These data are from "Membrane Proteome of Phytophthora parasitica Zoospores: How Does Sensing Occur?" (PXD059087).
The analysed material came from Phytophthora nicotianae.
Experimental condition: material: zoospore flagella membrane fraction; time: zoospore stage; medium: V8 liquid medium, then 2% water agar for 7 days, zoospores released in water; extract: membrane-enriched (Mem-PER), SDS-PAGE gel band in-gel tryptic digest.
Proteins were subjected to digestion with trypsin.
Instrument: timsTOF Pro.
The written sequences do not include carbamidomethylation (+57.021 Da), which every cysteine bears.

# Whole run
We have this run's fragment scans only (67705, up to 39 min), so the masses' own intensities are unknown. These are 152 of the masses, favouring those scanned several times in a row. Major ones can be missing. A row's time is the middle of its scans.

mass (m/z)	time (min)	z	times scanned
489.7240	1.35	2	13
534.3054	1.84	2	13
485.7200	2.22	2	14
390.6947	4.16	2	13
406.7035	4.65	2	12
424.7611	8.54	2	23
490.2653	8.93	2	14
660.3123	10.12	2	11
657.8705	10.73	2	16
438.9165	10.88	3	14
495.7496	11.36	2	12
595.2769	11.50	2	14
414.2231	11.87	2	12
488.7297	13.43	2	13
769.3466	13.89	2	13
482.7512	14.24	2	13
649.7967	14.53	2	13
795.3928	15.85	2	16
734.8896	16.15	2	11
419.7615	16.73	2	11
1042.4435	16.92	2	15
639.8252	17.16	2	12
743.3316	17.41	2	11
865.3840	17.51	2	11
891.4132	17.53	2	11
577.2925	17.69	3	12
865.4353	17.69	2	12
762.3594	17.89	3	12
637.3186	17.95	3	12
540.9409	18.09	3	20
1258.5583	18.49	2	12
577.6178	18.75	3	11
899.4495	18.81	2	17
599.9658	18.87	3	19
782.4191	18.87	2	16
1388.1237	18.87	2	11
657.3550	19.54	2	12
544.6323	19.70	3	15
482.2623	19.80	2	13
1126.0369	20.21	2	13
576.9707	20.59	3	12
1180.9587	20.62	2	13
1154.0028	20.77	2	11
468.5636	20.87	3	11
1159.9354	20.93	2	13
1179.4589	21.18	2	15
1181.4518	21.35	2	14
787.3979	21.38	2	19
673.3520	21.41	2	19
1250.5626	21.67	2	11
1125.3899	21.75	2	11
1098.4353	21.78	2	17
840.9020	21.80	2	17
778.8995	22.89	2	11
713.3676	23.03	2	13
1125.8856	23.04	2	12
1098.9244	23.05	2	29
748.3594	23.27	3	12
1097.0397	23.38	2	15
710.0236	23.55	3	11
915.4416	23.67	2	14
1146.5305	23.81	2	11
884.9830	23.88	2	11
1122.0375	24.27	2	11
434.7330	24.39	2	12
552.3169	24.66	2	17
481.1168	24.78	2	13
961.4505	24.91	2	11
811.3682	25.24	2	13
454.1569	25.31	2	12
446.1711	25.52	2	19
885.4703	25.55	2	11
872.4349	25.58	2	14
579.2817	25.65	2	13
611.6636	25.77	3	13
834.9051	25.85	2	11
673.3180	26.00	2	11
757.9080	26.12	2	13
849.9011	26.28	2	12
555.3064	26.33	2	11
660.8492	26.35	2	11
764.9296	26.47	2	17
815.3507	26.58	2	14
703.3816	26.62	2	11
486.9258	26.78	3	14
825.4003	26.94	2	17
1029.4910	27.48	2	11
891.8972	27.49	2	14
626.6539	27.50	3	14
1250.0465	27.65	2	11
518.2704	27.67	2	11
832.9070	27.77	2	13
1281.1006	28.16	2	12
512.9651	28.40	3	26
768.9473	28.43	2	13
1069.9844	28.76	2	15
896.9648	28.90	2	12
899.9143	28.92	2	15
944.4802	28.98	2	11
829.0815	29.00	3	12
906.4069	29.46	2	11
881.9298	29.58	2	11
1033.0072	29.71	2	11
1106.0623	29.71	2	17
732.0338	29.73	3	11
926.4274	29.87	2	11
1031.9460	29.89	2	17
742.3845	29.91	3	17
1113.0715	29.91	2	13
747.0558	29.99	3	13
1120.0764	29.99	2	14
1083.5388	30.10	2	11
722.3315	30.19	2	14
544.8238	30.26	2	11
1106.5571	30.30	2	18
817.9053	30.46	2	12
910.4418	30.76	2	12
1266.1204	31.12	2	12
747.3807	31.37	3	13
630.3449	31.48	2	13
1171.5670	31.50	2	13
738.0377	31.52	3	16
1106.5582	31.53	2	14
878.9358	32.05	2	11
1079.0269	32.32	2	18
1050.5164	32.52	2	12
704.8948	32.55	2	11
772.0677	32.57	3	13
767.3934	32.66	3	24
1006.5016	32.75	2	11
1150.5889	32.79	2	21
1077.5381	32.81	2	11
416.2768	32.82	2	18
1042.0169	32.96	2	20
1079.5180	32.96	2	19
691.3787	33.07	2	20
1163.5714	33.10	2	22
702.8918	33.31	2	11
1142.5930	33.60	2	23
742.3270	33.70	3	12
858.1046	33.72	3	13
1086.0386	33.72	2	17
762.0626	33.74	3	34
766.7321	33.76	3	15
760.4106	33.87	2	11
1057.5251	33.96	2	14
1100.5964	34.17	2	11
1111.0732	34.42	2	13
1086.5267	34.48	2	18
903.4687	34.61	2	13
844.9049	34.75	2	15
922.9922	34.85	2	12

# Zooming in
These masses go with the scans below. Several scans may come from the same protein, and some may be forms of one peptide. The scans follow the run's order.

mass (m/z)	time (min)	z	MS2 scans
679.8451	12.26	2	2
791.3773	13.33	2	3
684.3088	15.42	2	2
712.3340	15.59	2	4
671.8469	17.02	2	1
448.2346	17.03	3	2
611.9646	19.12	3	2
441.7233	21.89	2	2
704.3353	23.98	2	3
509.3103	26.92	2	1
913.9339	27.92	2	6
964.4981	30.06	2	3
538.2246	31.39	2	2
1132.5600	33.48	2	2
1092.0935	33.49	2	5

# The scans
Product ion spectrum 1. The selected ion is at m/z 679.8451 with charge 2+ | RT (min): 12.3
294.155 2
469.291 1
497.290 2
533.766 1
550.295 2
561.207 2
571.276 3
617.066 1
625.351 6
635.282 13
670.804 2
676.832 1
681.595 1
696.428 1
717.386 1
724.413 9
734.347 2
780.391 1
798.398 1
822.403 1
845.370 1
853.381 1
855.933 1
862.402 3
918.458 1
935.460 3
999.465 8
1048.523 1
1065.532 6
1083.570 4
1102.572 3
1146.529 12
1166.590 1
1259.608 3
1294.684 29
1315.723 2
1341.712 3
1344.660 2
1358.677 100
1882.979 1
Assigned peaks:
  294.155 y2
  635.282 y5
  734.347 y6
  862.402 y7
  999.465 y8
  1146.529 y9
  1259.608 y10
  497.290 b4
  625.351 b5
  724.413 b6
  1065.532 b9
  571.276 y5-CH4SO
  798.398 y7-CH4SO
  845.370 y7-NH3
  935.460 y8-CH4SO
  1048.523 b9-NH3
  469.291 a4
  696.428 a6
  1358.677 parent
Rank 1: VIFHQVPEDM[Oxidation]K (very high, 99%)
From: GB1/RHD3-type G domain-containing protein (L915_00589, W2HQN5)

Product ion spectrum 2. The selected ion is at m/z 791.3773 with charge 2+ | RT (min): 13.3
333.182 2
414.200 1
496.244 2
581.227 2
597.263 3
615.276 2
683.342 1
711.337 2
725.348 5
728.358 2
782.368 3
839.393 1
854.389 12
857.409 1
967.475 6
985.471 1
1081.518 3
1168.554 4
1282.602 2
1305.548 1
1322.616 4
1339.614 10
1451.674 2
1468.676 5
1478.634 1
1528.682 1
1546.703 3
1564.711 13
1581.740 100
Assigned peaks:
  333.182 y3
  496.244 y4
  725.348 y6
  854.389 y7
  967.475 y8
  1081.518 y9
  1168.554 y10
  1282.602 y11
  1339.614 y12
  1468.676 y13
  414.200 b4
  615.276 b6
  728.358 b7
  857.409 b8
  985.471 b9
  597.263 b6-H2O
  711.337 b7-NH3
  839.393 b8-H2O
  782.368 parent-H2O^2
  1581.740 parent
Rank 1: LEGNSNIEQTYGEK (very high, 99%)
From: GB1/RHD3-type G domain-containing protein (L915_00589, W2HQN5)

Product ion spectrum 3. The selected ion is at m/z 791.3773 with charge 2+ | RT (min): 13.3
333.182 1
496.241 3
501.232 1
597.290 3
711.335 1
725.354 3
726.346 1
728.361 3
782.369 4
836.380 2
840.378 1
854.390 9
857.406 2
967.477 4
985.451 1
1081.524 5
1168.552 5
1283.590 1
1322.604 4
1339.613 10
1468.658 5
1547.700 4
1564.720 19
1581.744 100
The same precursor as scan 2 and at about the same time. Shared peaks include that scan's y4, y6, y7, y8, y9, y10, y12 and y13.
Assigned peaks:
  333.182 y3
  496.241 y4
  597.290 y5
  725.354 y6
  854.390 y7
  967.477 y8
  1081.524 y9
  1168.552 y10
  1339.613 y12
  1468.658 y13
  501.232 b5
  728.361 b7
  857.406 b8
  985.451 b9
  836.380 y7-H2O
  1322.604 y12-NH3
  711.335 b7-NH3
  840.378 b8-NH3
  782.369 parent-H2O^2
  1581.744 parent
Rank 1: LEGNSNIEQTYGEK (very high, 99%)
From: GB1/RHD3-type G domain-containing protein (L915_00589, W2HQN5)

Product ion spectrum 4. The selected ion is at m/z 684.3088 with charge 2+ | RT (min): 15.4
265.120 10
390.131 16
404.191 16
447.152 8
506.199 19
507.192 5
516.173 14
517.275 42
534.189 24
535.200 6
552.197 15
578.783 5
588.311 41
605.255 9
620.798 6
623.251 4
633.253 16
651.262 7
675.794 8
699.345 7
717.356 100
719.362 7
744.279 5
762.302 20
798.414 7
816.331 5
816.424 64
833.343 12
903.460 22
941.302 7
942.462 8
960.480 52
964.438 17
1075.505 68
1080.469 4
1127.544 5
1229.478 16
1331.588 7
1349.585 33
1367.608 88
Assigned peaks:
  404.191 y3
  517.275 y4
  588.311 y5
  717.356 y6
  816.424 y7
  903.460 y8
  960.480 y9
  1075.505 y10
  552.197 b5
  651.262 b6
  964.438 b9
  699.345 y6-H2O
  798.414 y7-H2O
  942.462 y9-H2O
  390.131 b3-H2O
  447.152 b4-H2O
  534.189 b5-H2O
  633.253 b6-H2O
  762.302 b7-H2O
  833.343 b8-H2O
  265.120 a2
  675.794 parent-NH3^2
  1367.608 parent
Rank 1: EYDGSVEAIDNR (very high, 99%)
From: GB1/RHD3-type G domain-containing protein (L915_00589, W2HQN5)

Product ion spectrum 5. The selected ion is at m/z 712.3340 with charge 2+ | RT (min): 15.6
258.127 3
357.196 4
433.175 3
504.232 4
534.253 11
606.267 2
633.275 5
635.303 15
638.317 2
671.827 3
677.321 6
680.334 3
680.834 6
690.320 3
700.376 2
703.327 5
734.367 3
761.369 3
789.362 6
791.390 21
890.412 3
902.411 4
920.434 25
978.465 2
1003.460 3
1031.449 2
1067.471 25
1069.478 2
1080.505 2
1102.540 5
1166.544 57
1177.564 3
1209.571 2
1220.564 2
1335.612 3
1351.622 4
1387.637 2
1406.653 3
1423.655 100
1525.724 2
Assigned peaks:
  534.253 y6
  635.303 y7
  734.367 y8
  791.390 y9
  920.434 y10
  1067.471 y11
  1166.544 y12
  258.127 b2
  357.196 b3
  504.232 b4
  633.275 b5
  789.362 b7
  890.412 b8
  902.411 y10-H2O
  1102.540 y12-CH4SO
  1335.612 y13-NH3
  761.369 a7
  680.334 parent-CH4SO^2
  703.327 parent-H2O^2
  1423.655 parent
  433.175 int VM[Oxidation]EG
Rank 1: AWVM[Oxidation]EGVTGSGEGK (very high, 99%)
From: GB1/RHD3-type G domain-containing protein (L915_00589, W2HQN5)

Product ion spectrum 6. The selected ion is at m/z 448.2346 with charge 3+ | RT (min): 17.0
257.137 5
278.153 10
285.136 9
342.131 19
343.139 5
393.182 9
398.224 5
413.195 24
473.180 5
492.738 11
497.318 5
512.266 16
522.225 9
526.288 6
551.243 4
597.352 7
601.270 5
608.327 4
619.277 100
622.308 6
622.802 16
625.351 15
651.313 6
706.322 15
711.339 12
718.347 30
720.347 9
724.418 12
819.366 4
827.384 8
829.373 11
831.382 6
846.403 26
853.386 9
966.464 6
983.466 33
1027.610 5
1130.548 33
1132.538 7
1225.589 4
Relative to scan 1, this peptide measures about 15.99 Da lighter. The peaks in common include scan 1's b5 and b6. Moved by the same mass: that scan's y2 to 278.153, y5 to 619.277, y6 to 718.347, y7 to 846.403, y8 to 983.466.
Assigned peaks:
  278.153 y2
  393.182 y3
  522.225 y4
  619.277 y5
  718.347 y6
  846.403 y7
  983.466 y8
  1130.548 y9
  622.308 y10^2
  625.351 b5
  724.418 b6
  601.270 y5-H2O
  829.373 y7-NH3
  608.327 b5-NH3
  597.352 a5
  285.136 int FH
  342.131 int PED
  413.195 int FHQ
  512.266 int FHQV
Rank 1: VIFHQVPEDMK (very high, 99%)
From: GB1/RHD3-type G domain-containing protein (L915_00589, W2HQN5)

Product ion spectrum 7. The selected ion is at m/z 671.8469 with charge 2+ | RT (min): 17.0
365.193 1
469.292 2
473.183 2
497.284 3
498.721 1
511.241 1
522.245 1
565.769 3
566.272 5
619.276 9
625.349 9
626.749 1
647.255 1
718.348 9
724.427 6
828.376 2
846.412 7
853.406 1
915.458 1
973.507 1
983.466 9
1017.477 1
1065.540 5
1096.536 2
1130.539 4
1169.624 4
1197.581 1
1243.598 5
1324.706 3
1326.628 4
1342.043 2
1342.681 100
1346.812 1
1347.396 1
Same neutral mass as scan 6, in a different charge state and at about the same time. Shared peaks include scan 6's b5, b6, y5, y6, y7, y8 and y9.
Assigned peaks:
  619.276 y5
  718.348 y6
  846.412 y7
  983.466 y8
  1130.539 y9
  565.769 y9^2
  1243.598 y10
  497.284 b4
  625.349 b5
  724.427 b6
  1065.540 b9
  828.376 y7-H2O
  469.292 a4
  1342.681 parent
  365.193 int HQV
Rank 1: VIFHQVPEDMK (very high, 99%)
From: GB1/RHD3-type G domain-containing protein (L915_00589, W2HQN5)

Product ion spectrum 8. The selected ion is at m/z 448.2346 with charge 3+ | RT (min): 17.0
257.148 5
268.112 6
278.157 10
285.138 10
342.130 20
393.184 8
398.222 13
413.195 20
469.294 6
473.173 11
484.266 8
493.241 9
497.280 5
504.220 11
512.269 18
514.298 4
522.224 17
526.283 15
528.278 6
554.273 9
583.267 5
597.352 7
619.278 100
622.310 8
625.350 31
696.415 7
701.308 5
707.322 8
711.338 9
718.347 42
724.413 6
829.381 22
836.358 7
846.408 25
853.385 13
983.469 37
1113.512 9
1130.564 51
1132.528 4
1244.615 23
The same precursor as scan 6 and at about the same time. Shared peaks include scan 6's y2, y3, y4, y5, y6, y7, y8 and y10^2.
Assigned peaks:
  278.157 y2
  393.184 y3
  522.224 y4
  619.278 y5
  718.347 y6
  846.408 y7
  983.469 y8
  622.310 y10^2
  497.280 b4
  625.350 b5
  724.413 b6
  504.220 y4-H2O
  701.308 y6-NH3
  829.381 y7-NH3
  1113.512 y9-NH3
  469.294 a4
  597.352 a5
  285.138 int FH
  342.130 int PED
  398.222 int IFH
  413.195 int FHQ
  473.173 int PEDM
  526.283 int IFHQ
Rank 1: VIFHQVPEDMK (very high, 99%)
From: GB1/RHD3-type G domain-containing protein (L915_00589, W2HQN5)

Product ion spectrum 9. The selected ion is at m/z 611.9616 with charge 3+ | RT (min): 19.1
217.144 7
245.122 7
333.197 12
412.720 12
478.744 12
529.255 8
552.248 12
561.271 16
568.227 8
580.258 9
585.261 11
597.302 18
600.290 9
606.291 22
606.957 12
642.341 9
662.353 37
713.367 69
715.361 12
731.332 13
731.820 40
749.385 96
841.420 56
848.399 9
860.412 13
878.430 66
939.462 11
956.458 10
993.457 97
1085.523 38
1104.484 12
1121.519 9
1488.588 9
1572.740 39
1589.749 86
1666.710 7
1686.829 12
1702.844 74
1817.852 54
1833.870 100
Assigned peaks:
  333.197 y2
  662.353 y5
  749.385 y6
  878.430 y7
  993.457 y8
  1121.519 y9
  731.332 y13^2
  1589.749 y14
  1702.844 y15
  713.367 b7
  841.420 b8
  956.458 b9
  860.412 y7-H2O
  1104.484 y9-NH3
  1572.740 y14-NH3
  606.291 parent-NH3^3
  1833.870 parent
Rank 1: MLKPDGAQDESTEVWK (very high, 99%)
From: GB1/RHD3-type G domain-containing protein (L915_00589, W2HQN5)

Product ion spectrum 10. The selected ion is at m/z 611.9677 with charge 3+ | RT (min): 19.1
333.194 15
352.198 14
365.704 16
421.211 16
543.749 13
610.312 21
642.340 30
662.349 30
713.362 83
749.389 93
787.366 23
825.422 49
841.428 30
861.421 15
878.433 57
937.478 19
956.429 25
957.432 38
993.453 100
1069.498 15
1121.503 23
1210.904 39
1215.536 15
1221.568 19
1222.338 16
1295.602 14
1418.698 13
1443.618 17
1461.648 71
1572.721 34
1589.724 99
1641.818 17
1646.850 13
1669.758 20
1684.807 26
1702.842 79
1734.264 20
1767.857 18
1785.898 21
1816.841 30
Same precursor as scan 9 and at about the same time. Shared peaks include scan 9's y2, y5, y6, y7, y8, y9, y14 and y15.
Assigned peaks:
  333.194 y2
  662.349 y5
  749.389 y6
  878.433 y7
  993.453 y8
  1121.503 y9
  1461.648 y13
  1589.724 y14
  1702.842 y15
  642.340 b6
  713.362 b7
  841.428 b8
  421.211 b8^2
  1443.618 y13-H2O
  1572.721 y14-NH3
  1684.807 y15-H2O
  1669.758 b15-H2O
Rank 1: MLKPDGAQDESTEVWK (very high, 99%)
From: GB1/RHD3-type G domain-containing protein (L915_00589, W2HQN5)

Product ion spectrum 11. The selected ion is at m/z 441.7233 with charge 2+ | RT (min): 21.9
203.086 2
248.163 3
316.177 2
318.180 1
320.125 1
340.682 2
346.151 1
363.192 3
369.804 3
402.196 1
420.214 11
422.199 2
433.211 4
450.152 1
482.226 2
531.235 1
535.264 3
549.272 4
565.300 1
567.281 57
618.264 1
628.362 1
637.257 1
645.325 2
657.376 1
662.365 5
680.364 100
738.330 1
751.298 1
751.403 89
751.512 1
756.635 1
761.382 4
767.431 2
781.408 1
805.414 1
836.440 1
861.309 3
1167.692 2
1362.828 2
Assigned peaks:
  248.163 y2
  363.192 y3
  420.214 y4
  567.281 y5
  680.364 y6
  340.682 y6^2
  751.403 y7
  203.086 b2
  316.177 b3
  402.196 y4-H2O
  549.272 y5-H2O
  662.365 y6-H2O
  433.211 parent-NH3^2
  320.125 int FGD
Rank 1: MALFGDTK (very high, 99%)
From: GB1/RHD3-type G domain-containing protein (L915_00589, W2HQN5)

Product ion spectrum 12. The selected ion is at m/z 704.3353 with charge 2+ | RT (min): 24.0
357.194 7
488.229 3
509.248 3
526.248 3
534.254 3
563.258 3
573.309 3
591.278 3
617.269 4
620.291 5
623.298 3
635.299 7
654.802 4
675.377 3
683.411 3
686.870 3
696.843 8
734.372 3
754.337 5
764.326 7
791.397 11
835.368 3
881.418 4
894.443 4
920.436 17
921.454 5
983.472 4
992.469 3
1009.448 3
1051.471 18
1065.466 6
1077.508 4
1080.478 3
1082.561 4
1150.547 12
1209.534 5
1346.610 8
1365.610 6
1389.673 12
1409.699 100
Compared with scan 5, the neutral mass is about 16.00 Da lighter. Shared peaks include scan 5's b3, y6, y7, y8, y9 and y10. Shifted by that mass: scan 5's b4 to 488.229, b5 to 617.269, y11 to 1051.471, y12 to 1150.547.
Assigned peaks:
  534.254 y6
  635.299 y7
  734.372 y8
  791.397 y9
  920.436 y10
  1051.471 y11
  526.248 y11^2
  1150.547 y12
  357.194 b3
  488.229 b4
  617.269 b5
Rank 1: AWVMEGVTGSGEGK (very high, 99%)
From: GB1/RHD3-type G domain-containing protein (L915_00589, W2HQN5)

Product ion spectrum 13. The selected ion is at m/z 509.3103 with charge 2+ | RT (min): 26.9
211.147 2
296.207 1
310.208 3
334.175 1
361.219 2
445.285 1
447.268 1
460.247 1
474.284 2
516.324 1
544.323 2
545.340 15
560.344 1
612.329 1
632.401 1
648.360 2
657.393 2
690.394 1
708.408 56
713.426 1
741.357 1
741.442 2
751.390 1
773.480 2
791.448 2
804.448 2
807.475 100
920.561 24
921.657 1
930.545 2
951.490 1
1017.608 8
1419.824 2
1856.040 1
Assigned peaks:
  361.219 y3
  545.340 y5
  708.408 y6
  807.475 y7
  920.561 y8
  211.147 b2
  310.208 b3
  544.323 b5
  657.393 b6
  690.394 y6-H2O
  1017.608 parent
  334.175 int VYA
Rank 1: PIVYALVSR (very high, 99%)
From: Vesicle-associated membrane protein 7B (AM587_10016607, W2P8L6)

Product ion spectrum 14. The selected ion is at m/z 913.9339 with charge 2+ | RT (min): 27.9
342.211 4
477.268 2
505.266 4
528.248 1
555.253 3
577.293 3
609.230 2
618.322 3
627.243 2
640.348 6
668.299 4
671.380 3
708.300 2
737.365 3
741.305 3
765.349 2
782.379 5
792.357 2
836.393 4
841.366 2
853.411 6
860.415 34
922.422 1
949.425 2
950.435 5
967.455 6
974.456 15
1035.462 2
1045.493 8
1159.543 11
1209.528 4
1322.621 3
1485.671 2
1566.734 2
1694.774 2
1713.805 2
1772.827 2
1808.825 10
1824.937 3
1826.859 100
Assigned peaks:
  577.293 y5
  860.415 y8
  974.456 y9
  1045.493 y10
  1159.543 y11
  1322.621 y12
  1485.671 y13
  1713.805 y15
  505.266 b4
  782.379 b6
  853.411 b7
  967.455 b8
  765.349 b6-NH3
  836.393 b7-NH3
  950.435 b8-NH3
  1826.859 parent
Rank 1: LLDYYNANPDADSLSR (very high, 99%)
From: Vesicle-associated membrane protein 7B (AM587_10016607, W2P8L6)

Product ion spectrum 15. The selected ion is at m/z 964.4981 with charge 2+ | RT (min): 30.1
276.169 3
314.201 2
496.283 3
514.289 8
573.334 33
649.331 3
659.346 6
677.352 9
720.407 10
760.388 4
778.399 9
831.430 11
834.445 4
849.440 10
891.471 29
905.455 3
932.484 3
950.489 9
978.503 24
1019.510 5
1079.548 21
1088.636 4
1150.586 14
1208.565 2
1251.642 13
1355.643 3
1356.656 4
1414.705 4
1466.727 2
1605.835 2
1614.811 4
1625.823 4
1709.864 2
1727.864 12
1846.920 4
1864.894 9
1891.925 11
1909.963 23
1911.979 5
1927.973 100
Assigned peaks:
  276.169 y2
  573.334 y5
  720.407 y6
  834.445 y7
  891.471 y8
  978.503 y9
  1079.548 y10
  1150.586 y11
  1251.642 y12
  1414.705 y13
  1727.864 y16
  514.289 b5
  677.352 b6
  778.399 b7
  849.440 b8
  950.489 b9
  1208.565 b12
  1355.643 b13
  1709.864 y16-H2O
  905.455 y17-NH3^2
  496.283 b5-H2O
  659.346 b6-H2O
  760.388 b7-H2O
  831.430 b8-H2O
  932.484 b9-H2O
  1019.510 b10-H2O
  1927.973 parent
  1356.656 b13+i
Rank 1: TVLAEYTATSGNFPTVTR (very high, 99%)
From: Vesicle-associated membrane protein 7B (AM587_10016607, W2P8L6)

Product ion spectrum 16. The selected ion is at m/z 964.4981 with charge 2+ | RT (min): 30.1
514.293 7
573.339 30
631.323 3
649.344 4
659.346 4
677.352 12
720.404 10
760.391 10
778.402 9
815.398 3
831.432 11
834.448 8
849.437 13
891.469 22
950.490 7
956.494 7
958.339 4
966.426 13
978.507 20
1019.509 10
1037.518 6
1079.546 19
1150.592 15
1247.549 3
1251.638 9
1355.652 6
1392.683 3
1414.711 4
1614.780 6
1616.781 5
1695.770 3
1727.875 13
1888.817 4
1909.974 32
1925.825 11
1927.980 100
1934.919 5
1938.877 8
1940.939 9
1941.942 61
Same precursor as scan 15 and at about the same time. The peaks in common include that scan's y7, y8, y9, y10, y11, y12, y13 and y16.
Assigned peaks:
  573.339 y5
  720.404 y6
  834.448 y7
  891.469 y8
  978.507 y9
  1079.546 y10
  1150.592 y11
  1251.638 y12
  1414.711 y13
  1614.780 y15
  1727.875 y16
  514.293 b5
  677.352 b6
  778.402 b7
  849.437 b8
  950.490 b9
  1037.518 b10
  1355.652 b13
  659.346 b6-H2O
  760.391 b7-H2O
  831.432 b8-H2O
  1019.509 b10-H2O
  1927.980 parent
Rank 1: TVLAEYTATSGNFPTVTR (very high, 99%)
From: Vesicle-associated membrane protein 7B (AM587_10016607, W2P8L6)

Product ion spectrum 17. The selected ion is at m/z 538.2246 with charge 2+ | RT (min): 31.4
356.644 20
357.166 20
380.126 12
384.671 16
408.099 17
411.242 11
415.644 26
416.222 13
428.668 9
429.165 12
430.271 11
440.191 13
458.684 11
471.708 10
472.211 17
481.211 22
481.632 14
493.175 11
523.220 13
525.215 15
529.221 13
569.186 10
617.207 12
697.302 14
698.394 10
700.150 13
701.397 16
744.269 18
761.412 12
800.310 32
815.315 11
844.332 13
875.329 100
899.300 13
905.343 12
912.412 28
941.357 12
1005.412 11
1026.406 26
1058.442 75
Assigned peaks: none made
Rank 1: not identified

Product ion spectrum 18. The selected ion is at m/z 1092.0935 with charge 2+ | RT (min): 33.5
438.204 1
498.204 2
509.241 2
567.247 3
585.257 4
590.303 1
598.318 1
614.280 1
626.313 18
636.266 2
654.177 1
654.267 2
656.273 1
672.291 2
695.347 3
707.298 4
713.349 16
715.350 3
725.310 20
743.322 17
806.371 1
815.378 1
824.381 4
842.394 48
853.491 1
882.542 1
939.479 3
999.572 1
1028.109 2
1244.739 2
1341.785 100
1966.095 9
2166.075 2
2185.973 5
Assigned peaks:
  882.542 y8
  1244.739 y12
  1341.785 y13
  585.257 b6
  672.291 b7
  743.322 b8
  842.394 b9
  567.247 b6-H2O
  654.267 b7-H2O
  725.310 b8-H2O
  824.381 b9-H2O
Rank 1: [Acetyl]-SSPPSSSAVPPPPAPVTLEPVK (high, 90%)
From: GB1/RHD3-type G domain-containing protein (L915_00589, W2HQN5)

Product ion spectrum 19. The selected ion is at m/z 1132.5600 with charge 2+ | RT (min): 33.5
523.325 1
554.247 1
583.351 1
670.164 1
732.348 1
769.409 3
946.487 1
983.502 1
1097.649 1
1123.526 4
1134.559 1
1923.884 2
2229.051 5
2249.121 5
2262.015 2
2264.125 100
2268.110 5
Assigned peaks:
  732.348 y6
  946.487 y8
  1923.884 y17
  523.325 b5-H2O
Rank 1: QIVSINDEGTNFTLDEEALR (low, 60%)
From: GB1/RHD3-type G domain-containing protein (L915_00589, W2HQN5), if the peptide is right

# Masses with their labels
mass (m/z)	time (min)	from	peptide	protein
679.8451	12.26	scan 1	VIFHQVPEDM[Oxidation]K	GB1/RHD3-type G domain-containing protein (W2HQN5)
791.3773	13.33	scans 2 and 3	LEGNSNIEQTYGEK	GB1/RHD3-type G domain-containing protein (W2HQN5)
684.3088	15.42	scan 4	EYDGSVEAIDNR	GB1/RHD3-type G domain-containing protein (W2HQN5)
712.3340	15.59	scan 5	AWVM[Oxidation]EGVTGSGEGK	GB1/RHD3-type G domain-containing protein (W2HQN5)
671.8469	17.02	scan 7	VIFHQVPEDMK	GB1/RHD3-type G domain-containing protein (W2HQN5)
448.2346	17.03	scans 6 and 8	VIFHQVPEDMK	GB1/RHD3-type G domain-containing protein (W2HQN5)
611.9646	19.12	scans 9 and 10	MLKPDGAQDESTEVWK	GB1/RHD3-type G domain-containing protein (W2HQN5)
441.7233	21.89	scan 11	MALFGDTK	GB1/RHD3-type G domain-containing protein (W2HQN5)
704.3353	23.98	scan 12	AWVMEGVTGSGEGK	GB1/RHD3-type G domain-containing protein (W2HQN5)
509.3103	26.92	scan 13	PIVYALVSR	Vesicle-associated membrane protein 7B (W2P8L6)
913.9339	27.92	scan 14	LLDYYNANPDADSLSR	Vesicle-associated membrane protein 7B (W2P8L6)
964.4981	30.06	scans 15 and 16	TVLAEYTATSGNFPTVTR	Vesicle-associated membrane protein 7B (W2P8L6)
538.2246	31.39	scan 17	unknown	-
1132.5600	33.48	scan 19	QIVSINDEGTNFTLDEEALR (uncertain)	GB1/RHD3-type G domain-containing protein (W2HQN5), if the peptide is right
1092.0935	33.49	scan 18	[Acetyl]-SSPPSSSAVPPPPAPVTLEPVK	GB1/RHD3-type G domain-containing protein (W2HQN5)

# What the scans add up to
- Scans 1, 2, 3, 4, 5, 6, 7, 8, 9, 10, 11, 12 and 18: 7 peptides of GB1/RHD3-type G domain-containing protein (L915_00589, W2HQN5). These scans cover residues 2-23, 50-60, 93-136, 227-234 and 362-373 of its 620 residues. Scan 19 may belong here too.
- Scans 13, 14, 15 and 16: 3 peptides of Vesicle-associated membrane protein 7B (AM587_10016607, W2P8L6). These scans cover residues 2-10, 13-30 and 113-128 of its 223 residues.